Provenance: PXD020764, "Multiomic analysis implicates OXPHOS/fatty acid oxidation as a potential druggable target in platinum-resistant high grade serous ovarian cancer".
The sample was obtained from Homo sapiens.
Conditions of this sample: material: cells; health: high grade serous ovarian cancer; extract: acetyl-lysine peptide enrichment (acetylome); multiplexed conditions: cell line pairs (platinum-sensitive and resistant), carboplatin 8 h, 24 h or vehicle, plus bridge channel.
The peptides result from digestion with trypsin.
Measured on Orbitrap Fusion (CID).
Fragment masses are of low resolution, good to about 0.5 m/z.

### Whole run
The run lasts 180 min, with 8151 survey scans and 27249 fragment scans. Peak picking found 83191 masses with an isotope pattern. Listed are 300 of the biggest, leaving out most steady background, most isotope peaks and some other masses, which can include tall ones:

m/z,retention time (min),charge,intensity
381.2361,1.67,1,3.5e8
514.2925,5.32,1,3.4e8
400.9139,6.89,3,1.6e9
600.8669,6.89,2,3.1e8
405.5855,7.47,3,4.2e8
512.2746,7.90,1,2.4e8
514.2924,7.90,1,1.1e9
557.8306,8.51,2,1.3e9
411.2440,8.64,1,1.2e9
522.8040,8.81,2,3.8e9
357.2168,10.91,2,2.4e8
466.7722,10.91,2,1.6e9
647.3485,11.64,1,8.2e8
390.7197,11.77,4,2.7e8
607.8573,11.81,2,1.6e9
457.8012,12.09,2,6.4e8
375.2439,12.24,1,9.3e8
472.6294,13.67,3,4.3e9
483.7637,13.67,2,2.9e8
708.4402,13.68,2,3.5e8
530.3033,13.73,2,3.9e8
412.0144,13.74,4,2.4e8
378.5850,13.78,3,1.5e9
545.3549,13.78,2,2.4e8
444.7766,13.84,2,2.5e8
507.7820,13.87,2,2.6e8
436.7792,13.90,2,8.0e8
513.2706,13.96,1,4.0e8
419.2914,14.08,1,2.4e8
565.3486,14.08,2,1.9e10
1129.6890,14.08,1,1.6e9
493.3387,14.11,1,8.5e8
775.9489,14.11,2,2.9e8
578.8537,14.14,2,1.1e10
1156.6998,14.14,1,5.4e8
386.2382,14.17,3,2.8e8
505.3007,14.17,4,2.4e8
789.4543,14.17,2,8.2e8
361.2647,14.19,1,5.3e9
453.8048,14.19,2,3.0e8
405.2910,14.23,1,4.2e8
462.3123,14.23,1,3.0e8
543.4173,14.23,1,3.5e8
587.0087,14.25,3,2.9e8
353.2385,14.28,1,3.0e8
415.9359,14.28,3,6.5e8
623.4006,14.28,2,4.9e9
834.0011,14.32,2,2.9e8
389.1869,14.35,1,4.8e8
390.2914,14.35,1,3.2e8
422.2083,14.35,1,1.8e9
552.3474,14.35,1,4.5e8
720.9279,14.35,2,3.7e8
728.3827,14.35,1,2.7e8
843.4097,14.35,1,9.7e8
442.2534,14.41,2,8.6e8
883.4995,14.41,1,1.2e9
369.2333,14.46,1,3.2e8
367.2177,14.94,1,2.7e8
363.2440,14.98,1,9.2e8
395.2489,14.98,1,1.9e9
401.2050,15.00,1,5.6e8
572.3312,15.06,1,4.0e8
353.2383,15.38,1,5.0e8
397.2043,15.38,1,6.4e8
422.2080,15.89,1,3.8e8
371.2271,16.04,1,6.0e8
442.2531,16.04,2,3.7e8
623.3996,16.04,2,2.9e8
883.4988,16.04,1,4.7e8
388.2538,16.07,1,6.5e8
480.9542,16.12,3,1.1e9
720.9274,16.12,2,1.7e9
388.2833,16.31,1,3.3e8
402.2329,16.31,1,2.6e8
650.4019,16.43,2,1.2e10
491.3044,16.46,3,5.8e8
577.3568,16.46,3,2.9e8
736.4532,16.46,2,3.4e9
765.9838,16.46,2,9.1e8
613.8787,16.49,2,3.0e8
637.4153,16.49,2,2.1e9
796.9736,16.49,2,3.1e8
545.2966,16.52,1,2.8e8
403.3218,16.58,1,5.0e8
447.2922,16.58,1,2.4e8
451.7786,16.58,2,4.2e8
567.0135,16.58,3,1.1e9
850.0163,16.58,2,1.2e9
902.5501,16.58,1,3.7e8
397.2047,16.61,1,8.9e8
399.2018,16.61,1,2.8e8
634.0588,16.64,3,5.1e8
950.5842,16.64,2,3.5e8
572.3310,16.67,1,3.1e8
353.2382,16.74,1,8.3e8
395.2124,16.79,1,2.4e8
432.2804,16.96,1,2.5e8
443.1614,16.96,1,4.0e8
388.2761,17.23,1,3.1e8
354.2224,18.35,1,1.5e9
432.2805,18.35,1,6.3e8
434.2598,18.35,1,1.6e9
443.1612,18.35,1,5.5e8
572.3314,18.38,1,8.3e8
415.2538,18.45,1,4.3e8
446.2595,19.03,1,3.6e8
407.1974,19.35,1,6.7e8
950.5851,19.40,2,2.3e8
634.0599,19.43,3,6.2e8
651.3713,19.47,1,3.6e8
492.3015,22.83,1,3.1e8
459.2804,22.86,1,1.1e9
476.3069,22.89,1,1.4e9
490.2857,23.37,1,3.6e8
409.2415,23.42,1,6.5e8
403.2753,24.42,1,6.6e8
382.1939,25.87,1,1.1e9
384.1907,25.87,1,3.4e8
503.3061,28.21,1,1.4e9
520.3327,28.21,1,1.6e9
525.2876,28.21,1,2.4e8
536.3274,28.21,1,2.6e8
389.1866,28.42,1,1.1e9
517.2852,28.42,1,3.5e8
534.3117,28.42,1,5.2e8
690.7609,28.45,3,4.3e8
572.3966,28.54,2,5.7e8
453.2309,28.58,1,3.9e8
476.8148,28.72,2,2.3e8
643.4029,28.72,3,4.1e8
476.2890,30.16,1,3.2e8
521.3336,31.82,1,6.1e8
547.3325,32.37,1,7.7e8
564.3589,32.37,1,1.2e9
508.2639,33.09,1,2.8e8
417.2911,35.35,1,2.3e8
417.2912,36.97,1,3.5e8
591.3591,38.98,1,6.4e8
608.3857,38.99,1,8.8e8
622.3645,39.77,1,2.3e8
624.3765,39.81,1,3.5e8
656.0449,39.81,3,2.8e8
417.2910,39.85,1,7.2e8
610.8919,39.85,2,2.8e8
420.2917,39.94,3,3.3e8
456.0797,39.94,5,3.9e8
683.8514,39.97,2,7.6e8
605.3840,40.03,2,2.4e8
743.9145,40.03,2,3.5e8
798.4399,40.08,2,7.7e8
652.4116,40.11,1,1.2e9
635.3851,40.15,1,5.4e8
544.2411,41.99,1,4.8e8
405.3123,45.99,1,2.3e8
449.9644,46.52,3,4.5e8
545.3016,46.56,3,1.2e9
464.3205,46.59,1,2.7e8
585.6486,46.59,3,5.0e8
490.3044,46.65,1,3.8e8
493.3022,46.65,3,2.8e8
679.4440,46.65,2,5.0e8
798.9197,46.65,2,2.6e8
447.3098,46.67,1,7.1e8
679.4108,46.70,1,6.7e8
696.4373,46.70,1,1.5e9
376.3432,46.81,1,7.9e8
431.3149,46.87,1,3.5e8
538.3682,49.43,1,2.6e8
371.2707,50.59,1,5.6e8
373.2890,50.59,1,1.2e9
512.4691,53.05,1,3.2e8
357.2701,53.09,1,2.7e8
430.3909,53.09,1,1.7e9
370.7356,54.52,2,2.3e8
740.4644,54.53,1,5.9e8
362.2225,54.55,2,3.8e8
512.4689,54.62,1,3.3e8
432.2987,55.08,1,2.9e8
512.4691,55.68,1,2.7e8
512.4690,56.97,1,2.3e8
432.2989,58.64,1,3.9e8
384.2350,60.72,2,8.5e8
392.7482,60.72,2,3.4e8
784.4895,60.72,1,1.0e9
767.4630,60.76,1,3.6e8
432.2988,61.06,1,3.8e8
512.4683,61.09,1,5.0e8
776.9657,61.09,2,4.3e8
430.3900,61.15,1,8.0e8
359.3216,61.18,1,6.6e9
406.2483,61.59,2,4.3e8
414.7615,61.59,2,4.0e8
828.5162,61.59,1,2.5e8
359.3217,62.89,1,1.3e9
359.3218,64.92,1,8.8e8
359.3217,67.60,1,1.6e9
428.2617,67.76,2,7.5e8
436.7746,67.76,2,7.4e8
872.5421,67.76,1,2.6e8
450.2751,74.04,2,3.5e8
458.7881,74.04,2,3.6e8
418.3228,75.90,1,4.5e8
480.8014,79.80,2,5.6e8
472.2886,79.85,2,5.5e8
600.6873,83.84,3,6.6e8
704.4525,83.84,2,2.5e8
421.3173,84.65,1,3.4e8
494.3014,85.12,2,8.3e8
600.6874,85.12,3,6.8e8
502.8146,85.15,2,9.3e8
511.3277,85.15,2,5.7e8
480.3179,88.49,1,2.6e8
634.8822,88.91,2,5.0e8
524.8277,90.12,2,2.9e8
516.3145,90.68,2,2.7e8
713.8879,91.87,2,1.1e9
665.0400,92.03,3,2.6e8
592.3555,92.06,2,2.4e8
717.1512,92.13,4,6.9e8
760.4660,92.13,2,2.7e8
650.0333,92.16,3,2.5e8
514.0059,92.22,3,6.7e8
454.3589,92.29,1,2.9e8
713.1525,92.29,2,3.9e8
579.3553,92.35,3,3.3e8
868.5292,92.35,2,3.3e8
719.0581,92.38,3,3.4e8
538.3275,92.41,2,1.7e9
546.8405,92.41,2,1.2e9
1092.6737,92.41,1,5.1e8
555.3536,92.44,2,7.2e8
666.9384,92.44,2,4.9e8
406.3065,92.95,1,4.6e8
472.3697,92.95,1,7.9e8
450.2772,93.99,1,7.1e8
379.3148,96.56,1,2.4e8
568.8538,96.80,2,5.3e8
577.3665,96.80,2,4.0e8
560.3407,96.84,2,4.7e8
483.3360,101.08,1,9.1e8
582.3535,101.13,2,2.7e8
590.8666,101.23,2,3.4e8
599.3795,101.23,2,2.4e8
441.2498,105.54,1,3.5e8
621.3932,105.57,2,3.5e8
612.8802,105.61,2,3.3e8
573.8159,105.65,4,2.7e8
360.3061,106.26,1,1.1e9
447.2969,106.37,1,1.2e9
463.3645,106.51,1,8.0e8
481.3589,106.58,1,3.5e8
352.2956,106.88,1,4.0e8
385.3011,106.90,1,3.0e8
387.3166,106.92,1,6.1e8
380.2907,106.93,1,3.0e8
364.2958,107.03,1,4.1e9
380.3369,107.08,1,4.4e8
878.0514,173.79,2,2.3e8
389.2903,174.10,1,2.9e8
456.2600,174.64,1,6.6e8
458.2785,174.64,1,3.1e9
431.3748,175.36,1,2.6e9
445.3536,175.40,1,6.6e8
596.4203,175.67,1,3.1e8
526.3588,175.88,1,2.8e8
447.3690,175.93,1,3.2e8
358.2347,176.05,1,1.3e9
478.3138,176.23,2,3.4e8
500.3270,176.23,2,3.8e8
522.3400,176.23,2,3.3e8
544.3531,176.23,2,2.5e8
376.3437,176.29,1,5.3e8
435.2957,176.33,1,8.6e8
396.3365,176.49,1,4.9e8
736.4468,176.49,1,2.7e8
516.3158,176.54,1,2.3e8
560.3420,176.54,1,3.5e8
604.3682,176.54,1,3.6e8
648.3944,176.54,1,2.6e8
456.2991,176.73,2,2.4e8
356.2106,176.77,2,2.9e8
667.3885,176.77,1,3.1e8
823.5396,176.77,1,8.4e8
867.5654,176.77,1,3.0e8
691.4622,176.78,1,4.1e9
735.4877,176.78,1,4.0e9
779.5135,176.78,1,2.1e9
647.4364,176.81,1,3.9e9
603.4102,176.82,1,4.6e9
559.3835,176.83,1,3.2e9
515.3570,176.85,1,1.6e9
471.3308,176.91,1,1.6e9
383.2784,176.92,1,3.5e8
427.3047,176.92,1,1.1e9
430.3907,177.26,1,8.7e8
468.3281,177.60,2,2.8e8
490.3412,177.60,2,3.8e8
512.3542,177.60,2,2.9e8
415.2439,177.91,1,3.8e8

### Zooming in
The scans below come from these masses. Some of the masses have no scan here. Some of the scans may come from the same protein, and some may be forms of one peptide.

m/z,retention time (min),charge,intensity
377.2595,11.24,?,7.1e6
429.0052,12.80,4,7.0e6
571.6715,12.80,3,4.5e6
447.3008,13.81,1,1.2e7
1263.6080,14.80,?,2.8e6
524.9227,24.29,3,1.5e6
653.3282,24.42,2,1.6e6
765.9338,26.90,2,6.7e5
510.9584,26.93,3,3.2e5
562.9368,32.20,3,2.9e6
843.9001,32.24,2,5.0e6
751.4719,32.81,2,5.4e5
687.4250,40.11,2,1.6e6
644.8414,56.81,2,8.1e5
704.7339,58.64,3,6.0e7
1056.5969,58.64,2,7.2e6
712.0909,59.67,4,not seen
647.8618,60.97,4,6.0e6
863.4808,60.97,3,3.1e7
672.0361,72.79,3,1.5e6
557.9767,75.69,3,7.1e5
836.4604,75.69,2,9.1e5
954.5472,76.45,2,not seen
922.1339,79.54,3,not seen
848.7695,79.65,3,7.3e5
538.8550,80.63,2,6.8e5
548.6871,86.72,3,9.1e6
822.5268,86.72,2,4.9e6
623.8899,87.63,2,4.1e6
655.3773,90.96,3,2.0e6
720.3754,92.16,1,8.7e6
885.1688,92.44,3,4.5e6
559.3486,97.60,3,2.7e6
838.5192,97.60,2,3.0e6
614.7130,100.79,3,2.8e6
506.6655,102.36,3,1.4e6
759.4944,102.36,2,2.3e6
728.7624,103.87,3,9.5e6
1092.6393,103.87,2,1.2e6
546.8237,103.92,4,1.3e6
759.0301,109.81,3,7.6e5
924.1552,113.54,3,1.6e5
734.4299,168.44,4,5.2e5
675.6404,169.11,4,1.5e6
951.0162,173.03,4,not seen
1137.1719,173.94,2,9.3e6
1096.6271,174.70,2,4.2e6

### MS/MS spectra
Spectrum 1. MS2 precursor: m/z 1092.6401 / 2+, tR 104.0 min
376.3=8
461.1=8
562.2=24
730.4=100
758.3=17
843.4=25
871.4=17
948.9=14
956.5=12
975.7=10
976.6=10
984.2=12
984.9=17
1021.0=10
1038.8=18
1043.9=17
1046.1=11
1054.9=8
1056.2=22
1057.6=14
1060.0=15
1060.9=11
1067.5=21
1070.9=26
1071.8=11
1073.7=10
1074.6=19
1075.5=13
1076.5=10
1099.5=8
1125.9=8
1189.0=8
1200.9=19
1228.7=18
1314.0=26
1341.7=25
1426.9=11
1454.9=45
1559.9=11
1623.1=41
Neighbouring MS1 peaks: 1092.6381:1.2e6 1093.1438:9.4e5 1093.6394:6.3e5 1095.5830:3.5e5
Labelled peaks:
* 376.3 = y1
* 730.4 = y4
* 956.5 = y6
* 1200.9 = y8
* 1314.0 = y9
* 1426.9 = y10
* 1623.1 = y12
* 461.1 = b2
* 562.2 = b3
* 758.3 = b5
* 871.4 = b6
* 1099.5 = b8
* 1228.7 = b9
* 1341.7 = b10
* 1454.9 = b11
* 843.4 = y5 or a6
Candidate sequences:
  (+229.16)-C(+57.02)ATPVIIDEILPSK(+42.01)K(+229.16) - near certain, 99%
From: Targeting protein for Xklp2 (TPX2, Q9ULW0)

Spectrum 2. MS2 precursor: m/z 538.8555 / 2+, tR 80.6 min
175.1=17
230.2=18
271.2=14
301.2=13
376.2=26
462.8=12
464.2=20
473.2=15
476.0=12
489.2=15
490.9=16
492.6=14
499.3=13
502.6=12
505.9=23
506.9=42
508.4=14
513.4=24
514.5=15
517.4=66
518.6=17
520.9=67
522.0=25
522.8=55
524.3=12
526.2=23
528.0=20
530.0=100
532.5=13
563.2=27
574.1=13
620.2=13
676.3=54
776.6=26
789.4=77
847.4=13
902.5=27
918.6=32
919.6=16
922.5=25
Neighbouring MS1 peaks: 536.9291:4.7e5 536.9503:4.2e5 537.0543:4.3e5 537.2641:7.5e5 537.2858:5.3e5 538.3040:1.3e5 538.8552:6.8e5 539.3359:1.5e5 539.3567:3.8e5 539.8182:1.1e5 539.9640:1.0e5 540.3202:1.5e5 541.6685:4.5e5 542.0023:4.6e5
Labelled peaks:
* 175.1 = y1
* 776.6 = y6
* 301.2 = b1
* 464.2 = b2
* 563.2 = b3
* 676.3 = b4
* 789.4 = b5
* 902.5 = b6
* 530.0 = prec-H2O++
Candidate sequences:
  (+229.16)-AYVLLLR - likely, 80%
  another sequence or form - long shot, 20%
From: Protein timeless homolog (TIMELESS, Q9UNS1), if the peptide is right

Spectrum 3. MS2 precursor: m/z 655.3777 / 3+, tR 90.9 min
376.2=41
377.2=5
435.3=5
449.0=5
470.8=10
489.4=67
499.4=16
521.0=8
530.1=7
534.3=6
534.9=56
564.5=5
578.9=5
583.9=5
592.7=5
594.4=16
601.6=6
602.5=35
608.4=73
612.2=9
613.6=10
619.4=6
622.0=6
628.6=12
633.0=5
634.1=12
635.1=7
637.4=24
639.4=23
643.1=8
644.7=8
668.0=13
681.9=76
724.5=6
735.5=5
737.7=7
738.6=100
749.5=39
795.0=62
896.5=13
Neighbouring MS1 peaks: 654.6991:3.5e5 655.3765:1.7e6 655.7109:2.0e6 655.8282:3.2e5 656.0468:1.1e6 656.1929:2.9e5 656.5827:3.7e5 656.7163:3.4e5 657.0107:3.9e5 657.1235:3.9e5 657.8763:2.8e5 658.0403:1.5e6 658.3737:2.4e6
Labelled peaks:
* 376.2 = y1
* 489.4 = y2
* 602.5 = y3
* 749.5 = y4
* 896.5 = y5
* 735.5 = y12++
* 435.3 = b6++
* 470.8 = b7++
* 499.4 = b8++
* 534.9 = b9++
* 608.4 = b10++
* 681.9 = b11++
* 738.6 = b12++
* 795.0 = b13++
* 534.3 = b3-H2O
* 377.2 = y1 iso1
Candidate sequences:
  (+229.16)-QHGPYGAGAFFILK(+229.16) - near certain, 99%
From: Distal membrane-arm assembly complex protein 2 (DMAC2, Q9NW81)

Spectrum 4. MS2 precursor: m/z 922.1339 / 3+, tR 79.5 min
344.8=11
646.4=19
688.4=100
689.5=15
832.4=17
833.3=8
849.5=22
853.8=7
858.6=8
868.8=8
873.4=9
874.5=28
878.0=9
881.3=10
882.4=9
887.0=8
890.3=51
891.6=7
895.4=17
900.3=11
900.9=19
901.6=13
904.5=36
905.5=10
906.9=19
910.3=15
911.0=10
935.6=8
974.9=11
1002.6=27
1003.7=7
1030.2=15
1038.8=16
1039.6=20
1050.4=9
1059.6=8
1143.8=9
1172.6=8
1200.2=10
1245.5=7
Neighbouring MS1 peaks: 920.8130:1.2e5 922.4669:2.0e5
Labelled peaks:
* 688.4 = y4
* 344.8 = y4++
* 874.5 = y6
* 853.8 = y14++
* 646.4 = b3
* 832.4 = b4
* 1059.6 = b7
* 1172.6 = b8
* 974.9 = b16++
* 1038.8 = b17++
* 1030.2 = b17-H2O++
* 1002.6 = y7 or b6
* 689.5 = y4 iso1
* 833.3 = b4 iso1
Candidate sequences:
  (+229.16)-M(+15.99)VK(+42.01)WGLGLDDEGSSQGEPQSK(+229.16) - very likely, 90%
From: CREB-binding protein (CREBBP, Q92793)

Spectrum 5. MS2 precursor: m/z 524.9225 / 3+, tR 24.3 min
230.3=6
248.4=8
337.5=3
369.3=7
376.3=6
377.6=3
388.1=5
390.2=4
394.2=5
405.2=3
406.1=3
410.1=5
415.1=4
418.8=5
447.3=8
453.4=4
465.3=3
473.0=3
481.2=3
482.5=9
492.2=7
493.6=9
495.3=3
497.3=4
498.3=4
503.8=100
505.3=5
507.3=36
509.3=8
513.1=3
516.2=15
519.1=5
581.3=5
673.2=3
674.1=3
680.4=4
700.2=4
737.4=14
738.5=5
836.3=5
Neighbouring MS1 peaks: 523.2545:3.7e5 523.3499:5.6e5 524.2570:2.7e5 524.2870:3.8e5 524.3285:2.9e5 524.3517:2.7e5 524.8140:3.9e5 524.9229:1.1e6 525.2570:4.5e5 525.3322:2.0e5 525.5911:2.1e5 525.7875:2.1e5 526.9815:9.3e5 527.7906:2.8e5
Labelled peaks:
* 836.3 = y6
* 447.3 = y7++
* 581.3 = b3
* 680.4 = b4
* 737.4 = b5
* 492.2 = b7++
* 738.5 = b5 iso1
Candidate sequences:
  (+229.16)-SYTVGVM(+15.99)MM(+15.99)HR - toss-up, 50%
  (+229.16)-SYTVGVM(+15.99)M(+15.99)MHR - long shot, 35%
  (+229.16)-SYTVGVMM(+15.99)M(+15.99)HR - long shot, 10%
From: Serpin H1 (SERPINH1, P50454)

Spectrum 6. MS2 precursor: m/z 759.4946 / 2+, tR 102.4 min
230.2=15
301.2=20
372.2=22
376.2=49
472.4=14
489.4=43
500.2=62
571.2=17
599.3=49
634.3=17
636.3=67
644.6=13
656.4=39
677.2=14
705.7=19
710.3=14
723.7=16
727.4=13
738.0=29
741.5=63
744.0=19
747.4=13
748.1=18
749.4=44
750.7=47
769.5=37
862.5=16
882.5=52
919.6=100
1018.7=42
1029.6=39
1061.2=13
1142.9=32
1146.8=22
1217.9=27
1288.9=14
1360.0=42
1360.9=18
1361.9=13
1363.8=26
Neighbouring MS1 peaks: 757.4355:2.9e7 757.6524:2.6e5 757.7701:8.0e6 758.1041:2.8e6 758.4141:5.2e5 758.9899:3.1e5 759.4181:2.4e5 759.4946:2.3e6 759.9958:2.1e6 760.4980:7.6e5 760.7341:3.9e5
Labelled peaks:
* 376.2 = y1
* 489.4 = y2
* 636.3 = y3
* 749.4 = y4
* 862.5 = y5
* 919.6 = y6
* 1018.7 = y7
* 1146.8 = y8
* 1217.9 = y9
* 301.2 = b1
* 372.2 = b2
* 500.2 = b3
* 599.3 = b4
* 656.4 = b5
* 769.5 = b6
* 882.5 = b7
* 1029.6 = b8
* 472.4 = a3 or y2-NH3
* 750.7 = prec-H2O++
Candidate sequences:
  (+229.16)-AAQVGLLFLK(+229.16) - near certain, 99%
From: TELO2-interacting protein 2 (TTI2, Q6NXR4)

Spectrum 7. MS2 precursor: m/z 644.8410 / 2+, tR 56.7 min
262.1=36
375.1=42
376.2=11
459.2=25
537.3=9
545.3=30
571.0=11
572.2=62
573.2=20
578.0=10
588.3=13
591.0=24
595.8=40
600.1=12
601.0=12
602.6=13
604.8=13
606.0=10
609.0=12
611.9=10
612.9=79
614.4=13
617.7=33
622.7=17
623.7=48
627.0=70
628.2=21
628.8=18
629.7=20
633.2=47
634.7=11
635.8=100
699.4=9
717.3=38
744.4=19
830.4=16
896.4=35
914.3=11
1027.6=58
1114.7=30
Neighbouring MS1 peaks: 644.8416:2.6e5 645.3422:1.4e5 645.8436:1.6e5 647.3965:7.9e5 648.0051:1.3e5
Labelled peaks:
* 262.1 = y2
* 375.1 = y3
* 545.3 = y4
* 717.3 = y6
* 830.4 = y7
* 588.3 = y10++
* 459.2 = b4
* 572.2 = b5
* 744.4 = b7
* 914.3 = b8
* 1027.6 = b9
* 1114.7 = b10
* 699.4 = y6-H2O
* 896.4 = b8-H2O
* 635.8 = prec-H2O++
* 376.2 = y3 iso1
* 573.2 = b5 iso1
Candidate sequences:
  (+42.01)-ATDELATK(+42.01)LSR - near certain, 99%
From: EF-hand domain-containing protein D2 (EFHD2, Q96C19)

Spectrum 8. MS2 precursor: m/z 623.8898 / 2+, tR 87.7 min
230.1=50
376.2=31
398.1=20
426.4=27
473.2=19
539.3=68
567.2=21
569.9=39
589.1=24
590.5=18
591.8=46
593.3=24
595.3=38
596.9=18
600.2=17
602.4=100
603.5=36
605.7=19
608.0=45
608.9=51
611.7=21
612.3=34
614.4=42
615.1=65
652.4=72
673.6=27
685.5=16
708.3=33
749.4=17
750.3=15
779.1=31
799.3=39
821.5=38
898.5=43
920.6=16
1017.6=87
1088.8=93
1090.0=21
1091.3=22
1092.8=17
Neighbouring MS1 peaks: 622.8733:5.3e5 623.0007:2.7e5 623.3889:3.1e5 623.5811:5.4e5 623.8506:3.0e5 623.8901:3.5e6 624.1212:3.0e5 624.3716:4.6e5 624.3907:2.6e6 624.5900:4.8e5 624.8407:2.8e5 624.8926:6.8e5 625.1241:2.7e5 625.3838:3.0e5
Labelled peaks:
* 595.3 = y5
* 708.3 = y6
* 821.5 = y7
* 920.6 = y8
* 426.4 = b2
* 539.3 = b3
* 652.4 = b4
* 799.3 = b5
* 898.5 = b6
* 398.1 = a2
* 615.1 = prec-H2O++
Candidate sequences:
  (+229.16)-PVLIFVSSR - near certain, 99%
From: Activating signal cointegrator 1 complex subunit 3 (ASCC3, Q8N3C0)

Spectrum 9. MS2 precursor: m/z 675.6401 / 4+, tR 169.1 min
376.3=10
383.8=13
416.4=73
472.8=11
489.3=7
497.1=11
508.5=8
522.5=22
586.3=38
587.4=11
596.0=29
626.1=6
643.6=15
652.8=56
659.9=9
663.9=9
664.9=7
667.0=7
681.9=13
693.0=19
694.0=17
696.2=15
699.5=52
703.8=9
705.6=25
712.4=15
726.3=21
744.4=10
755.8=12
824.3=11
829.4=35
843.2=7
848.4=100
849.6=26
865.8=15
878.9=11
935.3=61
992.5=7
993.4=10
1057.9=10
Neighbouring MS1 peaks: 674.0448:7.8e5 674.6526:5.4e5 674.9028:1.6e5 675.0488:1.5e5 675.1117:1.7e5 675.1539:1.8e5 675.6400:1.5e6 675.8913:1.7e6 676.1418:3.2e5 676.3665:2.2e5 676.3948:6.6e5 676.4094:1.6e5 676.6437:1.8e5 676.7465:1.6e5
Labelled peaks:
* 376.3 = y1
* 489.3 = y2
* 586.3 = y3
* 744.4 = y5
* 497.1 = y7++
* 755.8 = y11++
* 829.4 = y12++
* 878.9 = y13++
* 935.3 = y14++
* 416.4 = b3++
* 472.8 = b4++
* 522.5 = b5++
* 596.0 = b6++
* 652.8 = b7++
* 726.3 = b8++
* 1057.9 = b14++
Candidate sequences:
  (+229.16)-K(+229.16)EDLVFIFWAPESAPLK(+229.16) plus a sodium ion in place of a proton (+21.982 Da), site not determined - very likely, 90%
From: Cofilin-1 (CFL1, P23528) (or a close relative)

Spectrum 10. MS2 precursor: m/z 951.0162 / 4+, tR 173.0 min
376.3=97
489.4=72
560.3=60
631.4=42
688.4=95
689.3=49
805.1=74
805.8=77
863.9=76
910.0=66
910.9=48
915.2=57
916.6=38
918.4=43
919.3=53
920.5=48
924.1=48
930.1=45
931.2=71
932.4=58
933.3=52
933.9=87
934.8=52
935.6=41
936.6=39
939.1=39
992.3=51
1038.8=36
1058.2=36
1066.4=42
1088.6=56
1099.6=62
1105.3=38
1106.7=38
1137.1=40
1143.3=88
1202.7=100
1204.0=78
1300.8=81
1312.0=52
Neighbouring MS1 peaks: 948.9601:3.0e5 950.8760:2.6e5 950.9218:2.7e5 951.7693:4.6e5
Labelled peaks:
* 376.3 = y1
* 489.4 = y2
* 560.3 = y3
* 631.4 = y4
* 910.0 = y15++
* 933.9 = y24+++
* 688.4 = b4
* 1202.7 = b9
* 992.3 = b16++
* 1106.7 = b19++
* 1038.8 = y17++ or y27+++
* 689.3 = b4 iso1
Candidate sequences:
  (+229.16)-IVFVPGC(+57.02)SIPLTIVK(+42.01)SDGGYTYDTSDLAAIK(+229.16) - very likely, 90%
From: Arginine--tRNA ligase, cytoplasmic (RARS1, P54136)

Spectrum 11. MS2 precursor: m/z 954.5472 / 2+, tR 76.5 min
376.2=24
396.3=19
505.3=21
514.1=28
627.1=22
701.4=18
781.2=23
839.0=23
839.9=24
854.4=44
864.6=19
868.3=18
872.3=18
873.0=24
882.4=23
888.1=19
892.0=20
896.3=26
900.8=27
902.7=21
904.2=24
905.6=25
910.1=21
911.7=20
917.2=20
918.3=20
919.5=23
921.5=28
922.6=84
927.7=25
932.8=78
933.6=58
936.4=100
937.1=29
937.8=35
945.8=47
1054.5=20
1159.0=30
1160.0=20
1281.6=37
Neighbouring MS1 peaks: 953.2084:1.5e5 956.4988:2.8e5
Labelled peaks:
* 376.2 = y1
* 505.3 = y2
* 781.2 = y4
* 868.3 = y5
* 1054.5 = y7
* 1281.6 = y9
* 514.1 = b3
* 627.1 = b4
* 854.4 = b6
* 936.4 = b7-NH3
* 945.8 = prec-H2O++
Candidate sequences:
  (+229.16)-NLGIGK(+42.01)VSSFEEK(+229.16) - near certain, 99%
From: Malate dehydrogenase, mitochondrial (MDH2, P40926)

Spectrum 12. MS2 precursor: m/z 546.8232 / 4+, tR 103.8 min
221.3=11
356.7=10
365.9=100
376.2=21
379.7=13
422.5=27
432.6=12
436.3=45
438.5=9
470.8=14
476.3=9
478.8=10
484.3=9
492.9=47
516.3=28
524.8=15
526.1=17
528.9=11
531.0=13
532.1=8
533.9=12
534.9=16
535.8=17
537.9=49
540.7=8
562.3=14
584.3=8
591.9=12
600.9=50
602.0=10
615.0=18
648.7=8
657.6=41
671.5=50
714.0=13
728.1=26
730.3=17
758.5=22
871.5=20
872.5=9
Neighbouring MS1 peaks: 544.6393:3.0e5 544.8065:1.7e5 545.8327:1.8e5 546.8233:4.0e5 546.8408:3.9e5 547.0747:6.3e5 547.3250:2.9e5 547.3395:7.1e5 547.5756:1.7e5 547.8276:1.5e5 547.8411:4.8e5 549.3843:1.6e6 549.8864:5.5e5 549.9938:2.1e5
Same neutral mass as scan 1, in a different charge state and at about the same time. The peaks in common include that scan's b3, b5, b6 and y1.
Labelled peaks:
* 376.2 = y1
* 365.9 = y4++
* 422.5 = y5++
* 478.8 = y6++
* 600.9 = y8++
* 657.6 = y9++
* 714.0 = y10++
* 562.3 = b3
* 758.5 = b5
* 871.5 = b6
* 436.3 = b6++
* 492.9 = b7++
* 615.0 = b9++
* 671.5 = b10++
* 728.1 = b11++
* 591.9 = y8-H2O++
* 730.3 = y4 or a5
* 872.5 = b6 iso1
Candidate sequences:
  (+229.16)-C(+57.02)ATPVIIDEILPSK(+42.01)K(+229.16) - near certain, 99%
From: Targeting protein for Xklp2 (TPX2, Q9ULW0)

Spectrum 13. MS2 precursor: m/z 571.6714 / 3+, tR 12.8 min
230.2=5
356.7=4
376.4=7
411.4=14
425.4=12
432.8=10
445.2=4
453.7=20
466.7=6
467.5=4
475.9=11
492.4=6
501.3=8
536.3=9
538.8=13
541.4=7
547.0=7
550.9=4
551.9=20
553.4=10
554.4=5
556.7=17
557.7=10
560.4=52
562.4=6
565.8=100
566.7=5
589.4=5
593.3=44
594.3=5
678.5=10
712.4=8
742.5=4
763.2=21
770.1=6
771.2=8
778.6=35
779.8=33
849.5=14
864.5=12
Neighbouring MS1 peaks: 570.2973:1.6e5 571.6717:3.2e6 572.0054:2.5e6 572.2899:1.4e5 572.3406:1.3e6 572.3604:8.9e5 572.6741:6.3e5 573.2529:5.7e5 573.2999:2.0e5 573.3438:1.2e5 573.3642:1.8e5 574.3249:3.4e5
Labelled peaks:
* 376.4 = y1
* 536.3 = y2
* 593.3 = y3
* 864.5 = y5
* 432.8 = y5++
* 501.3 = y6++
* 712.4 = b4
* 356.7 = b4++
* 849.5 = b5
* 425.4 = b5++
* 475.9 = b6++
* 589.4 = b8++
* 492.4 = y6-H2O++
* 466.7 = b6-H2O++
* 551.9 = b7-H2O++
* 594.3 = y3 iso1
Candidate sequences:
  (+229.16)-RVVQHTK(+42.01)GC(+57.02)K(+229.16) - near certain, 99%
From: CREB-binding protein (CREBBP, Q92793) (or a close relative)

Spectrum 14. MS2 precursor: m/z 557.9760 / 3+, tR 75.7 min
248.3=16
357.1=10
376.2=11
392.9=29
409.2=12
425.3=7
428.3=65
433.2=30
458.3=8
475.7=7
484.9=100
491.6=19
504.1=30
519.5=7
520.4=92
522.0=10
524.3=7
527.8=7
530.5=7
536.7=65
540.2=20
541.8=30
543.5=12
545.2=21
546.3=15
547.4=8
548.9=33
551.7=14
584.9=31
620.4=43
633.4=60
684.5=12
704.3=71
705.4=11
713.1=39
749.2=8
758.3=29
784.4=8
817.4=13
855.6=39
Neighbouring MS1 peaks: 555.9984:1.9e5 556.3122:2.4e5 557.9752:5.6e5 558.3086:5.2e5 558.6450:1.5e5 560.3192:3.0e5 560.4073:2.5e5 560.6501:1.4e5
Labelled peaks:
* 433.2 = y3
* 504.1 = y4
* 633.4 = y5
* 704.3 = y6
* 817.4 = y7
* 409.2 = y7++
* 545.2 = y10++
* 357.1 = b4++
* 784.4 = b5
* 392.9 = b5++
* 855.6 = b6
* 428.3 = b6++
* 484.9 = b7++
* 520.4 = b8++
* 584.9 = b9++
* 620.4 = b10++
* 475.7 = b7-H2O++
* 705.4 = y6 iso1
Candidate sequences:
  (+229.16)-AK(+42.01)LEAAIAEAEER - near certain, 99%
From: Keratin, type II cytoskeletal 7 (KRT7, P08729) (or a close relative)

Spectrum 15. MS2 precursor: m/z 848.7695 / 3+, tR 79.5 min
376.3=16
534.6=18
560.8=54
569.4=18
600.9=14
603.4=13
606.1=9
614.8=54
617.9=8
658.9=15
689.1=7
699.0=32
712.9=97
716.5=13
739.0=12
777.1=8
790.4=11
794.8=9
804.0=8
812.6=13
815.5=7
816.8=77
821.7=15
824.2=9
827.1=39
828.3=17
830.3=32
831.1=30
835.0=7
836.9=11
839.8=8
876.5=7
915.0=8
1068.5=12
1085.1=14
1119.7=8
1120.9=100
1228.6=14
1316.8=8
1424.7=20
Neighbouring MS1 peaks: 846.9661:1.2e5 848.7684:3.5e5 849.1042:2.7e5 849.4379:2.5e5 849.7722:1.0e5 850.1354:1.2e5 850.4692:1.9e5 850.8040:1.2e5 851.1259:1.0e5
Labelled peaks:
* 376.3 = y1
* 603.4 = y3
* 716.5 = y4
* 876.5 = y5
* 560.8 = y7++
* 1316.8 = y9
* 658.9 = y9++
* 739.0 = y10++
* 824.2 = y11++
* 1068.5 = b6
* 1228.6 = b7
* 614.8 = b7++
* 1424.7 = b9
* 712.9 = b9++
* 835.0 = b11++
* 915.0 = b12++
* 1085.1 = b15++
Candidate sequences:
  (+229.16)-HC(+57.02)QENK(+42.01)C(+57.02)PVPFC(+57.02)LNIK(+229.16) - near certain, 99%
From: CREB-binding protein (CREBBP, Q92793) (or a close relative)

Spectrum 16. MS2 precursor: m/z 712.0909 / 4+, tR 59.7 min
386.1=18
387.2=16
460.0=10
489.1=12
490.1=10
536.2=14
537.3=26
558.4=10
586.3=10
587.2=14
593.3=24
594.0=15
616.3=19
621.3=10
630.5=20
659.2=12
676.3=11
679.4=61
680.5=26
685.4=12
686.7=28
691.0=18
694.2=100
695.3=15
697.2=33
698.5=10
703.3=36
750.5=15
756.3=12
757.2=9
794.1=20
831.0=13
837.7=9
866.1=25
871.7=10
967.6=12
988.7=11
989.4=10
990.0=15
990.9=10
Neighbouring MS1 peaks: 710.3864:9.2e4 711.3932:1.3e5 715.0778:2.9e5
Labelled peaks:
* 616.3 = y5
* 703.3 = y6
* 686.7 = y12++
* 750.5 = y13++
* 794.1 = y14++
* 837.7 = y15++
* 866.1 = y16++
* 659.2 = y18+++
* 586.3 = b3
* 756.3 = b5
* 831.0 = b14++
* 685.4 = y6-H2O
* 558.4 = a3 or b8++
Candidate sequences:
  (+229.16)-WGLGLDDEGSSQGEPQSK(+42.01)SPQESR - very likely, 90%
From: CREB-binding protein (CREBBP, Q92793)

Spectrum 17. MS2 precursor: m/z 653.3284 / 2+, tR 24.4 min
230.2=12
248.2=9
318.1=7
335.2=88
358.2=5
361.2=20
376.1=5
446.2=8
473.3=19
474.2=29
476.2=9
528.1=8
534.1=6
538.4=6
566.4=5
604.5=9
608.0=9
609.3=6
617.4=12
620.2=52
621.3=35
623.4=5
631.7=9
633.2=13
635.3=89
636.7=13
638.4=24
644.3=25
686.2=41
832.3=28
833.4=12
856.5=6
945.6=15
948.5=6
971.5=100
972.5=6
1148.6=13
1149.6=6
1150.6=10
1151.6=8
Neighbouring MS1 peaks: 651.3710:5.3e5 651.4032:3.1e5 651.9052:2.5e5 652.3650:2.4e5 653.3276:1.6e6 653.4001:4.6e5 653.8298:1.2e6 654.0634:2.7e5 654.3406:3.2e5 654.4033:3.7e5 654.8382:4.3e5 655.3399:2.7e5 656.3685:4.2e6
Labelled peaks:
* 335.2 = y2
* 620.2 = y4
* 832.3 = y6
* 945.6 = y7
* 473.3 = y7++
* 361.2 = b1
* 474.2 = b2
* 686.2 = b4
* 856.5 = b5
* 971.5 = b6
* 566.4 = b7++
* 318.1 = y2-NH3
* 446.2 = a2
* 644.3 = prec-H2O++
* 833.4 = y6 iso1
* 972.5 = b6 iso1
Candidate sequences:
  (+229.16)-MLPDK(+42.01)DC(+57.02)R - near certain, 99%
From: Cofilin-1 (CFL1, P23528)

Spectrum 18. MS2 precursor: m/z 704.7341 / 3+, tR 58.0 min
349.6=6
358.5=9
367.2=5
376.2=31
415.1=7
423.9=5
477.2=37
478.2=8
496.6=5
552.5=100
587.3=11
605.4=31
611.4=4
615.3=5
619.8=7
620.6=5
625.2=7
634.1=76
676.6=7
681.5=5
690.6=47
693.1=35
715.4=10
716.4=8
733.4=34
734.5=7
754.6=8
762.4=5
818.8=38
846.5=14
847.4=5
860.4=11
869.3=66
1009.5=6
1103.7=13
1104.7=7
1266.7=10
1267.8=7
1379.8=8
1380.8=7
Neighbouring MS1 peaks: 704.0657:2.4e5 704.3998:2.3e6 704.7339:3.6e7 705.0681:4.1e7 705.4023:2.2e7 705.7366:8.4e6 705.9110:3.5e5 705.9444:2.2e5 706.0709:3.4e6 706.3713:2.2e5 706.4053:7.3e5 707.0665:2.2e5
Labelled peaks:
* 376.2 = y1
* 477.2 = y2
* 605.4 = y3
* 733.4 = y4
* 367.2 = y4++
* 846.5 = y5
* 423.9 = y5++
* 1009.5 = y6
* 615.3 = b4
* 762.4 = b5
* 1103.7 = b8
* 552.5 = b8++
* 1266.7 = b9
* 634.1 = b9++
* 1379.8 = b10
* 690.6 = b10++
* 754.6 = b11++
* 818.8 = b12++
* 869.3 = b13++
* 715.4 = y4-H2O
* 681.5 = b10-H2O++
* 587.3 = y3-H2O or a4
* 860.4 = b13-NH3++ or b13-H2O++
* 478.2 = y2 iso1
* 734.5 = y4 iso1
* 847.4 = y5 iso1
* 1104.7 = b8 iso1
* 1267.8 = b9 iso1
* 1380.8 = b10 iso1
Candidate sequences:
  (+229.16)-GVTQFGNK(+42.01)YIQQTK(+229.16) - near certain, 99%
From: Cleavage and polyadenylation specificity factor subunit 5 (NUDT21, O43809)

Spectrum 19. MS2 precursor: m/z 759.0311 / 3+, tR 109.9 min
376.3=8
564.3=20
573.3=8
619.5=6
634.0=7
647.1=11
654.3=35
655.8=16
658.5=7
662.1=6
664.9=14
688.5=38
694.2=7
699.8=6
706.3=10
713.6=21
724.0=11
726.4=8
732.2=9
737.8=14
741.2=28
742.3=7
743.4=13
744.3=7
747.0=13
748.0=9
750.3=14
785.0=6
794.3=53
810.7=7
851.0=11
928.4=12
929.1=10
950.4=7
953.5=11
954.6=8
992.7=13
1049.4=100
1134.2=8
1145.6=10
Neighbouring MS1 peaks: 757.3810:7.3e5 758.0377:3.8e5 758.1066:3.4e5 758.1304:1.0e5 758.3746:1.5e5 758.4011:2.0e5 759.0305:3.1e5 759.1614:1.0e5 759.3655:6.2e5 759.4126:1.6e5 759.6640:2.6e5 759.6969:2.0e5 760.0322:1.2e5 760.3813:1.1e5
Labelled peaks:
* 647.1 = y5
* 619.5 = b3
* 706.3 = b4
* 1145.6 = b8
* 928.4 = b13++
* 992.7 = b14++
* 1049.4 = b15++
* 688.5 = b4-H2O
* 564.3 = b8-H2O++
Candidate sequences:
  (+229.16)-LEFSPQTLC(+57.02)C(+57.02)YGK(+42.01)QLC(+57.02) - near certain, 99%
From: Histone acetyltransferase p300 (EP300, Q09472)

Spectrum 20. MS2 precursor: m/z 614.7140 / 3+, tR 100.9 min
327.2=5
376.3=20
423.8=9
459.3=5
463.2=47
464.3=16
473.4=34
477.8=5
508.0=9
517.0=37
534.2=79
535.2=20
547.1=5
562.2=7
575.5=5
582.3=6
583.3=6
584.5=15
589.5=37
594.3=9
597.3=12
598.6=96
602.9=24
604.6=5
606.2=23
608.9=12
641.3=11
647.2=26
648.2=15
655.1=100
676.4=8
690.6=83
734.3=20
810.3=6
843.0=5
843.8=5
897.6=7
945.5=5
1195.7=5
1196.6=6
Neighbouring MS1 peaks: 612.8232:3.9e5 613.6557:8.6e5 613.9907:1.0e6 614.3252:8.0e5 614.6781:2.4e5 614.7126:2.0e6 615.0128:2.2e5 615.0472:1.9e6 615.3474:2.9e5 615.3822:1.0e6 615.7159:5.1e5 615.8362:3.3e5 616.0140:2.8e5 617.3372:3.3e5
Labelled peaks:
* 376.3 = y1
* 463.2 = y2
* 534.2 = y3
* 647.2 = y4
* 810.3 = y5
* 897.6 = y6
* 423.8 = b5++
* 945.5 = b6
* 473.4 = b6++
* 517.0 = b7++
* 1195.7 = b8
* 598.6 = b8++
* 655.1 = b9++
* 690.6 = b10++
* 734.3 = b11++
* 508.0 = b7-H2O++
* 589.5 = b8-H2O++
* 608.9 = prec-H2O+++
* 464.3 = y2 iso1
* 535.2 = y3 iso1
Candidate sequences:
  (+229.16)-RLSFLVSYIASK(+229.16) - near certain, 99%
From: Glutamine--tRNA ligase (QARS1, P47897)

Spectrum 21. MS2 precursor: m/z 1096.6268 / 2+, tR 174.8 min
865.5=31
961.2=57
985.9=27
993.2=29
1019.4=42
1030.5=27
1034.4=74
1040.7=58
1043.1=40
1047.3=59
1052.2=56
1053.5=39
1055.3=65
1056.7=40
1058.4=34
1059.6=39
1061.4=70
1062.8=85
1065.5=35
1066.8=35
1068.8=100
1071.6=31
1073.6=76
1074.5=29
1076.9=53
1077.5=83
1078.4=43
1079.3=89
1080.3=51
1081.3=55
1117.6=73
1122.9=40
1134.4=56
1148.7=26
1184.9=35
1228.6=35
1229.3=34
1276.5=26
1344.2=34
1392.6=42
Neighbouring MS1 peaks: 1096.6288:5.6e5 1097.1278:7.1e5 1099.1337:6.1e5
Labelled peaks:
* 865.5 = y6
* 1228.6 = b9
Candidate sequences:
  (+229.16)-ANTNEVLWAVVAAFTK(+229.16) - toss-up, 60%
  (+229.16)-MVSIQITLNNTTDRK(+229.16) - long shot, 10%
  another sequence or form - long shot, 30%
From: Golgi phosphoprotein 3 (GOLPH3, Q9H4A6), if the peptide is right

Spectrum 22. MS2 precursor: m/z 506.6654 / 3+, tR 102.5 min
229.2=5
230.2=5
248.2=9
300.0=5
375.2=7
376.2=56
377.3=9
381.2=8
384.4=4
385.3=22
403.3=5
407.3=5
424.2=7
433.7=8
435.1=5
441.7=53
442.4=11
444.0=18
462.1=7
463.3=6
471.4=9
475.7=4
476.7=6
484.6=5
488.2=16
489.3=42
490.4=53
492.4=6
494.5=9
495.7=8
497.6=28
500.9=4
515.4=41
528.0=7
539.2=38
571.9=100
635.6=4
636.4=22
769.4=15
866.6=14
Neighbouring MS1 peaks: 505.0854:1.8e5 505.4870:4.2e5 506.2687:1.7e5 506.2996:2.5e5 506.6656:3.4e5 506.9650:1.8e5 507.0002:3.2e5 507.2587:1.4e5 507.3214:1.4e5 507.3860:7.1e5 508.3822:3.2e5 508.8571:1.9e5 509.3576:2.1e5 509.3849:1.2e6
Same neutral mass as scan 6, in a different charge state and at about the same time. Recurring here: scan 6's b6, y1, y2 and y3.
Labelled peaks:
* 376.2 = y1
* 489.3 = y2
* 636.4 = y3
* 375.2 = y4++
* 769.4 = b6
* 385.3 = b6++
* 441.7 = b7++
* 515.4 = b8++
* 571.9 = b9++
* 471.4 = y2-H2O
* 377.3 = y1 iso1
Candidate sequences:
  (+229.16)-AAQVGLLFLK(+229.16) - very likely, 90%
From: TELO2-interacting protein 2 (TTI2, Q6NXR4)

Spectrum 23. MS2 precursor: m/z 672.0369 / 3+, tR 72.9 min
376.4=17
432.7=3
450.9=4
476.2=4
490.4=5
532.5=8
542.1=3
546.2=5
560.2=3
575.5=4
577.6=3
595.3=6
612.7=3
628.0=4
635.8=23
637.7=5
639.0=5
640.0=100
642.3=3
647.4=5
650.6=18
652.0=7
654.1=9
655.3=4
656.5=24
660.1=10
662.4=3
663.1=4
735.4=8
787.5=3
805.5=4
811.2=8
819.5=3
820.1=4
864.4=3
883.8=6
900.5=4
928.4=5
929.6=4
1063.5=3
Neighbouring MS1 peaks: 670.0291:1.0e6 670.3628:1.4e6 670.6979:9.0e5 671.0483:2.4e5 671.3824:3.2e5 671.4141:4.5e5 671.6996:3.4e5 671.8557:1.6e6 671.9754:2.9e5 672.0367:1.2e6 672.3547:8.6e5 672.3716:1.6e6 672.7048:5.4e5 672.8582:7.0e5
Labelled peaks:
* 376.4 = y1
* 546.2 = y2
* 647.4 = y3
* 864.4 = y5
* 476.2 = y6++
* 787.5 = b5
* 900.5 = b6
* 450.9 = b6++
* 1063.5 = b7
* 532.5 = b7++
* 820.1 = b12++
Candidate sequences:
  (+229.16)-VSLEEIYSGC(+57.02)TK(+42.01)K(+229.16) - near certain, 99%
From: DnaJ homolog subfamily B member 1 (DNAJB1, P25685)

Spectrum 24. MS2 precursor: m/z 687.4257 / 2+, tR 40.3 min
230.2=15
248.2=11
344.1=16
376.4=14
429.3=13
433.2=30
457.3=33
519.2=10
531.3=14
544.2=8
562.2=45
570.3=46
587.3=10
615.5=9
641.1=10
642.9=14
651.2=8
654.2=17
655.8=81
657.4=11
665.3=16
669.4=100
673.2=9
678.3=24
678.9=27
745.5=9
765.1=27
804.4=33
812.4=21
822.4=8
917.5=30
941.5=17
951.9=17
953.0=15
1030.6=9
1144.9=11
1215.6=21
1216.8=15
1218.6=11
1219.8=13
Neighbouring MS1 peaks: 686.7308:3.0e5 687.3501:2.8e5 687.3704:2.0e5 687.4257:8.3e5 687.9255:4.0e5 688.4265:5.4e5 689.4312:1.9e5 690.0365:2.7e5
Labelled peaks:
* 433.2 = y2
* 562.2 = y3
* 804.4 = y5
* 917.5 = y6
* 1030.6 = y7
* 344.1 = b1
* 457.3 = b2
* 570.3 = b3
* 812.4 = b5
* 941.5 = b6
* 544.2 = y3-H2O
* 665.3 = b4-H2O
* 429.3 = a2
* 678.3 = prec-H2O++
Candidate sequences:
  (+229.16)-NIILEEGK(+229.16) - very likely, 85%
  another sequence or form - long shot, 15%
From: Cofilin-1 (CFL1, P23528)

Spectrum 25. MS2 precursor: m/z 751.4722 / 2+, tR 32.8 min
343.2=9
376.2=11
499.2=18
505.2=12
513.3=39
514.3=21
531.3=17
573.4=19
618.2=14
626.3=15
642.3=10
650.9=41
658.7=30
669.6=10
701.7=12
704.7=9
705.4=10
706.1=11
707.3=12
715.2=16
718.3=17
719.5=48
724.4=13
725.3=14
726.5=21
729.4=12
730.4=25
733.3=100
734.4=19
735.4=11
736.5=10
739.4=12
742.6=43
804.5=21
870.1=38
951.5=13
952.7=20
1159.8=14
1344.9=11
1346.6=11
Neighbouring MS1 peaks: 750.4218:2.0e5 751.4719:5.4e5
Labelled peaks:
* 376.2 = y1
* 505.2 = y2
* 719.5 = y4
* 1159.8 = y8
* 343.2 = b1
* 742.6 = prec-H2O++
Candidate sequences:
  (+229.16)-IAAQK(+42.01)TIEK(+229.16) - near certain, 98%
From: Structural maintenance of chromosomes protein 2 (SMC2, O95347)

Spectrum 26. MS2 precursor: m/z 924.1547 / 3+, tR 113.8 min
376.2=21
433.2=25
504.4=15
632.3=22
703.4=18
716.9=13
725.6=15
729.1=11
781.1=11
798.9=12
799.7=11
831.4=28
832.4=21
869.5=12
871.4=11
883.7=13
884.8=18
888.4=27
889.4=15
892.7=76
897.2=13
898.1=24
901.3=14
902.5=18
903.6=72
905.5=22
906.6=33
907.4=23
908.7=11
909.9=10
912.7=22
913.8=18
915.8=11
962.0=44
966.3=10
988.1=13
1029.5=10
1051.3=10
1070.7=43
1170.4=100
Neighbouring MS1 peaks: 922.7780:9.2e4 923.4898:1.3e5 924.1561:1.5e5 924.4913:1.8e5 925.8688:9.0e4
Labelled peaks:
* 376.2 = y1
* 433.2 = y2
* 632.3 = y4
* 703.4 = y5
* 831.4 = y6
* 781.1 = y18+++
* 725.6 = b10++
* 798.9 = b11++
* 962.0 = b14-H2O++ or b14-NH3++
Candidate sequences:
  (+229.16)-AEAEAWYQTK(+42.01)FETLQAQAGK(+229.16) - near certain, 99%
From: Keratin, type II cytoskeletal 7 (KRT7, P08729) (or a close relative)

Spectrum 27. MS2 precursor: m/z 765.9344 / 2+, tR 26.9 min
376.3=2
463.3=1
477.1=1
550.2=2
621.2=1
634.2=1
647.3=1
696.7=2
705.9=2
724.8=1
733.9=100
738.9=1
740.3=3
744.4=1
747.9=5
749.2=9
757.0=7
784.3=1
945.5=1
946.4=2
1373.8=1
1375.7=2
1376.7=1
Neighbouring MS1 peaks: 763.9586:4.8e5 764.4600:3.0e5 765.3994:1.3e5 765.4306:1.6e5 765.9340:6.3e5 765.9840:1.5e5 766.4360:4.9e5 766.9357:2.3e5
Labelled peaks:
* 376.3 = y1
* 463.3 = y2
* 550.2 = y3
* 757.0 = prec-H2O++
Candidate sequences:
  (+229.16)-SK(+42.01)M(+15.99)IYASSK(+229.16) - very likely, 90%
From: Cofilin-1 (CFL1, P23528) (or a close relative)

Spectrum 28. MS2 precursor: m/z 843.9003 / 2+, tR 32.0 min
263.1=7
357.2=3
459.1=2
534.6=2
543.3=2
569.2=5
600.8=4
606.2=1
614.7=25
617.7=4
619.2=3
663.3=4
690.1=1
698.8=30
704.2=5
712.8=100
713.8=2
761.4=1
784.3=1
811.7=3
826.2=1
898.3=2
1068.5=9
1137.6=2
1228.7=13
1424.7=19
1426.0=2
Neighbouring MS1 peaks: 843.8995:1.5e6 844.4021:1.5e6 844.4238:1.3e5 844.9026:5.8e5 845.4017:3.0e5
Compared with scan 15, the neutral mass is about 857.50 Da lighter. Shared peaks include that scan's b6, b7, b7++, b9 and b9++. Moved by the same mass: scan 15's y9 to 459.1 (y4 here).
Labelled peaks:
* 263.1 = y2
* 459.1 = y4
* 619.2 = y5
* 784.3 = b4
* 898.3 = b5
* 1068.5 = b6
* 1228.7 = b7
* 614.7 = b7++
* 663.3 = b8++
* 1424.7 = b9
* 712.8 = b9++
Candidate sequences:
  (+229.16)-HC(+57.02)QENK(+42.01)C(+57.02)PVPF - near certain, 99%
From: CREB-binding protein (CREBBP, Q92793) (or a close relative)

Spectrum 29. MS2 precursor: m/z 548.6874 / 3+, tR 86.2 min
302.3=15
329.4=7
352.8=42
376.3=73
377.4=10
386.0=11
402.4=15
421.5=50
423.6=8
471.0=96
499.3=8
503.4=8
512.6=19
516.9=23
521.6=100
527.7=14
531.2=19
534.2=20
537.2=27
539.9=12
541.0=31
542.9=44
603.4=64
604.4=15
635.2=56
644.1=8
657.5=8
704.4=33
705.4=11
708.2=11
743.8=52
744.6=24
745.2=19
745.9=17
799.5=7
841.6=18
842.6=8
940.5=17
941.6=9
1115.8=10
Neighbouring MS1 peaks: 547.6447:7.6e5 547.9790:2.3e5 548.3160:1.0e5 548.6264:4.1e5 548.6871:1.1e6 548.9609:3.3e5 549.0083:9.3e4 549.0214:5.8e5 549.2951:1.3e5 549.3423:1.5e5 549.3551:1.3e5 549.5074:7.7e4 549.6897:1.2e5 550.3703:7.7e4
Labelled peaks:
* 376.3 = y1
* 603.4 = y3
* 302.3 = y3++
* 704.4 = y4
* 352.8 = y4++
* 402.4 = y5++
* 657.5 = b4
* 386.0 = b5++
* 841.6 = b6
* 421.5 = b6++
* 940.5 = b7
* 471.0 = b7++
* 521.6 = b8++
* 635.2 = b10++
* 541.0 = b9-H2O++
* 542.9 = prec-H2O+++
* 377.4 = y1 iso1
* 604.4 = y3 iso1
* 705.4 = y4 iso1
* 842.6 = b6 iso1
* 941.6 = b7 iso1
Candidate sequences:
  (+229.16)-VSQLLAVTGK(+42.01)K(+229.16) - near certain, 99%
From: Core-binding factor subunit beta (CBFB, Q13951)

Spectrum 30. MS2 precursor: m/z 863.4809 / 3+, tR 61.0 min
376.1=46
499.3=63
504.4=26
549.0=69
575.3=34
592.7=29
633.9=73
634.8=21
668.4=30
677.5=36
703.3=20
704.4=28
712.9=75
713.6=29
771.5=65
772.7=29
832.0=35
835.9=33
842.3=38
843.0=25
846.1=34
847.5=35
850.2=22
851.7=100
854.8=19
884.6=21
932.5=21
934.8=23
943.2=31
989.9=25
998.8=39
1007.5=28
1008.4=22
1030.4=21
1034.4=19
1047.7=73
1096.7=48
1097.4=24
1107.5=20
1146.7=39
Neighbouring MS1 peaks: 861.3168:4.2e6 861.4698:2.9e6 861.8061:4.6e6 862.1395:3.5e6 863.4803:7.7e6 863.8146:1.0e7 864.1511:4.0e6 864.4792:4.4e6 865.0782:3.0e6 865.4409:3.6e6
Labelled peaks:
* 376.1 = y1
* 504.4 = y2
* 575.3 = y3
* 704.4 = y4
* 932.5 = y6
* 1047.7 = y7
* 1146.7 = y8
* 703.3 = y11++
* 884.6 = b6
* 499.3 = b7++
* 1096.7 = b8
* 549.0 = b8++
* 592.7 = b9++
* 943.2 = b16++
* 1007.5 = b17++
* 1107.5 = b19++
* 633.9 = b10-H2O++
* 677.5 = b11-H2O++
* 771.5 = b5 or b13++
Candidate sequences:
  (+229.16)-AAQK(+42.01)TLLVSTSAVDNNEAQK(+229.16) - near certain, 99%
From: RNA-binding protein 26 (RBM26, Q5T8P6)

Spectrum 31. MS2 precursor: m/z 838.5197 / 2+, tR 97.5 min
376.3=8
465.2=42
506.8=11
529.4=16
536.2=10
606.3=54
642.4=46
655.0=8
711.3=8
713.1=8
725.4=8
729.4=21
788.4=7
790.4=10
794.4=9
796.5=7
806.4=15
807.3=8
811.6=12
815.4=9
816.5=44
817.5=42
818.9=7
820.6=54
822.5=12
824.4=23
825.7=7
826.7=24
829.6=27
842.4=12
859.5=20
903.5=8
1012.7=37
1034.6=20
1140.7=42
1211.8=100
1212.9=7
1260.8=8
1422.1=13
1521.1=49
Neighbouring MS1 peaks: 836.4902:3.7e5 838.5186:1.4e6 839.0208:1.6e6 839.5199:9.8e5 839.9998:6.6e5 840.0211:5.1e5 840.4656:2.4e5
Labelled peaks:
* 465.2 = y4
* 536.2 = y5
* 1034.6 = y9
* 1260.8 = y11
* 529.4 = b3
* 642.4 = b4
* 729.4 = b5
* 842.4 = b6
* 1012.7 = b7
* 506.8 = b7++
* 1140.7 = b8
* 1211.8 = b9
* 606.3 = b9++
* 655.0 = b10++
* 1422.1 = b11
* 1521.1 = b12
* 824.4 = b6-H2O
* 829.6 = prec-H2O++
* 1212.9 = b9 iso1
Candidate sequences:
  (+229.16)-SVLISLK(+42.01)QAPLVH - near certain, 99%
From: Clathrin light chain A (CLTA, P09496)

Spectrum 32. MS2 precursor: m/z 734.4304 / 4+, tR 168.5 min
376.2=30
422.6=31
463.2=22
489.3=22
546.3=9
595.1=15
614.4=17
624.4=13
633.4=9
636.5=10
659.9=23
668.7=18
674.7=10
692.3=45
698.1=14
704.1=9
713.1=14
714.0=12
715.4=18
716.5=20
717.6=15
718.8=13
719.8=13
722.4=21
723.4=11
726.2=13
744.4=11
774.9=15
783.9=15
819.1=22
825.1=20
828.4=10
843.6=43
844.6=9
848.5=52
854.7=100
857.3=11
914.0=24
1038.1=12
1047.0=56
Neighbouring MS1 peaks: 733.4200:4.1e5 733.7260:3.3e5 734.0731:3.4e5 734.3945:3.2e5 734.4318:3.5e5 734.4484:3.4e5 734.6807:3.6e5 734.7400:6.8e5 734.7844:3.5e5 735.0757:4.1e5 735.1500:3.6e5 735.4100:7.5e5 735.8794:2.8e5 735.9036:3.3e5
Against scan 9, the neutral mass is about 235.16 Da heavier. Recurring here: that scan's b8++ and y1. Shifted by that mass, divided by the ion's charge: that scan's y7++ to 614.4 (y9++ here).
Labelled peaks:
* 376.2 = y1
* 463.2 = y2
* 633.4 = y3
* 843.6 = y5
* 422.6 = y5++
* 614.4 = y9++
* 716.5 = b2
* 726.2 = b8++
* 819.1 = b9++
* 854.7 = b10++
* 1047.0 = b14++
* 825.1 = b17+++
* 844.6 = y5 iso1
Candidate sequences:
  (+229.16)-K(+229.16)EDLVFIFWAPESAPLK(+42.01)SK(+229.16) - near certain, 99%
From: Cofilin-1 (CFL1, P23528) (or a close relative)

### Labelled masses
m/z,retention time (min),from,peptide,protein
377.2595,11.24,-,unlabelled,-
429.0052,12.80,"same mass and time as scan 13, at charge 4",(+229.16)-RVVQHTK(+42.01)GC(+57.02)K(+229.16),CREBBP (or a close relative)
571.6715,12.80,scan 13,(+229.16)-RVVQHTK(+42.01)GC(+57.02)K(+229.16),CREBBP (or a close relative)
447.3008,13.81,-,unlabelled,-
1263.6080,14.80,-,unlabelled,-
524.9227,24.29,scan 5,(+229.16)-SYTVGVM(+15.99)MM(+15.99)HR (site uncertain),SERPINH1
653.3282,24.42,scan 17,(+229.16)-MLPDK(+42.01)DC(+57.02)R,CFL1
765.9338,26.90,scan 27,(+229.16)-SK(+42.01)M(+15.99)IYASSK(+229.16),CFL1 (or a close relative)
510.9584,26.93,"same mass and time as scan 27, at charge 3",(+229.16)-SK(+42.01)M(+15.99)IYASSK(+229.16),CFL1 (or a close relative)
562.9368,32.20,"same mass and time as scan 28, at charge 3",(+229.16)-HC(+57.02)QENK(+42.01)C(+57.02)PVPF,CREBBP (or a close relative)
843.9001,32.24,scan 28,(+229.16)-HC(+57.02)QENK(+42.01)C(+57.02)PVPF,CREBBP (or a close relative)
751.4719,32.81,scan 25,(+229.16)-IAAQK(+42.01)TIEK(+229.16),SMC2
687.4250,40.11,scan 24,(+229.16)-NIILEEGK(+229.16),CFL1
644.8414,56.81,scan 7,(+42.01)-ATDELATK(+42.01)LSR,EFHD2
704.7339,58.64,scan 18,(+229.16)-GVTQFGNK(+42.01)YIQQTK(+229.16),NUDT21
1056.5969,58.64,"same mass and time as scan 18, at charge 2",(+229.16)-GVTQFGNK(+42.01)YIQQTK(+229.16),NUDT21
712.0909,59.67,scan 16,(+229.16)-WGLGLDDEGSSQGEPQSK(+42.01)SPQESR,CREBBP
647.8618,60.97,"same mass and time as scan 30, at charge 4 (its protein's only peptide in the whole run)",(+229.16)-AAQK(+42.01)TLLVSTSAVDNNEAQK(+229.16),RBM26 (rests on one peptide)
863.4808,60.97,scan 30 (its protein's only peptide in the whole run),(+229.16)-AAQK(+42.01)TLLVSTSAVDNNEAQK(+229.16),RBM26 (rests on one peptide)
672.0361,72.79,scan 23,(+229.16)-VSLEEIYSGC(+57.02)TK(+42.01)K(+229.16),DNAJB1
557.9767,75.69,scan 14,(+229.16)-AK(+42.01)LEAAIAEAEER,KRT7 (or a close relative)
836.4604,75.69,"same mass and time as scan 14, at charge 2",(+229.16)-AK(+42.01)LEAAIAEAEER,KRT7 (or a close relative)
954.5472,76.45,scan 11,(+229.16)-NLGIGK(+42.01)VSSFEEK(+229.16),MDH2
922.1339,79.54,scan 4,(+229.16)-M(+15.99)VK(+42.01)WGLGLDDEGSSQGEPQSK(+229.16),CREBBP
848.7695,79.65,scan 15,(+229.16)-HC(+57.02)QENK(+42.01)C(+57.02)PVPFC(+57.02)LNIK(+229.16),CREBBP (or a close relative)
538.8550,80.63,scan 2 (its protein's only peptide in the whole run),(+229.16)-AYVLLLR (uncertain),"TIMELESS, if the peptide is right (rests on one peptide)"
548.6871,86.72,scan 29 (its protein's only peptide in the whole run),(+229.16)-VSQLLAVTGK(+42.01)K(+229.16),CBFB (rests on one peptide)
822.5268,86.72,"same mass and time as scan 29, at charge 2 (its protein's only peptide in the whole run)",(+229.16)-VSQLLAVTGK(+42.01)K(+229.16),CBFB (rests on one peptide)
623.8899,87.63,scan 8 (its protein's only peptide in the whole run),(+229.16)-PVLIFVSSR,ASCC3 (rests on one peptide)
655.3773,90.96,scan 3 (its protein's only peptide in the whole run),(+229.16)-QHGPYGAGAFFILK(+229.16),DMAC2 (rests on one peptide)
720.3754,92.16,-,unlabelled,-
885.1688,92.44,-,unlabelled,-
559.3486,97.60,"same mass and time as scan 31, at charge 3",(+229.16)-SVLISLK(+42.01)QAPLVH,CLTA
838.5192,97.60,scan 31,(+229.16)-SVLISLK(+42.01)QAPLVH,CLTA
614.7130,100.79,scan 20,(+229.16)-RLSFLVSYIASK(+229.16),QARS1
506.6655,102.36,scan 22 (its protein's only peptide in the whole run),(+229.16)-AAQVGLLFLK(+229.16),TTI2 (rests on one peptide)
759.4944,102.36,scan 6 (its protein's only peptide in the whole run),(+229.16)-AAQVGLLFLK(+229.16),TTI2 (rests on one peptide)
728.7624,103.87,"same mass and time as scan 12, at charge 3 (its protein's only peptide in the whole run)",(+229.16)-C(+57.02)ATPVIIDEILPSK(+42.01)K(+229.16),TPX2 (rests on one peptide)
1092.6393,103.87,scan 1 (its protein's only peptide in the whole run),(+229.16)-C(+57.02)ATPVIIDEILPSK(+42.01)K(+229.16),TPX2 (rests on one peptide)
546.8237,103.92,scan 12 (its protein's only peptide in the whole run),(+229.16)-C(+57.02)ATPVIIDEILPSK(+42.01)K(+229.16),TPX2 (rests on one peptide)
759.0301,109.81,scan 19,(+229.16)-LEFSPQTLC(+57.02)C(+57.02)YGK(+42.01)QLC(+57.02),EP300
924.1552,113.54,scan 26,(+229.16)-AEAEAWYQTK(+42.01)FETLQAQAGK(+229.16),KRT7 (or a close relative)
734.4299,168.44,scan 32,(+229.16)-K(+229.16)EDLVFIFWAPESAPLK(+42.01)SK(+229.16),CFL1 (or a close relative)
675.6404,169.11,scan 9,"(+229.16)-K(+229.16)EDLVFIFWAPESAPLK(+229.16) plus a sodium ion in place of a proton (+21.982 Da), site not determined",CFL1 (or a close relative)
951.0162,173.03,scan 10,(+229.16)-IVFVPGC(+57.02)SIPLTIVK(+42.01)SDGGYTYDTSDLAAIK(+229.16),RARS1
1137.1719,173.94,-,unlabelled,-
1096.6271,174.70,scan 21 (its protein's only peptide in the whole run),(+229.16)-ANTNEVLWAVVAAFTK(+229.16) (uncertain),"GOLPH3, if the peptide is right (rests on one peptide)"

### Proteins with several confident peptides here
- Scans 4, 13, 15, 16 and 28: 5 peptides of CREB-binding protein (CREBBP, Q92793). These scans cover residues 1742-1768, 1800-1809 and 1832-1847 of its 2442 residues. 3 of the peptides could also come from a close relative.
- Scans 9, 17, 24, 27 and 32: 5 peptides of Cofilin-1 (CFL1, P23528). These scans cover residues 46-53, 74-81 and 96-121 of its 166 residues. 3 of the peptides could also come from a close relative.
- Scans 14 and 26: 2 peptides of Keratin, type II cytoskeletal 7 (KRT7, P08729). These scans cover residues 277-296 and 330-342 of its 469 residues.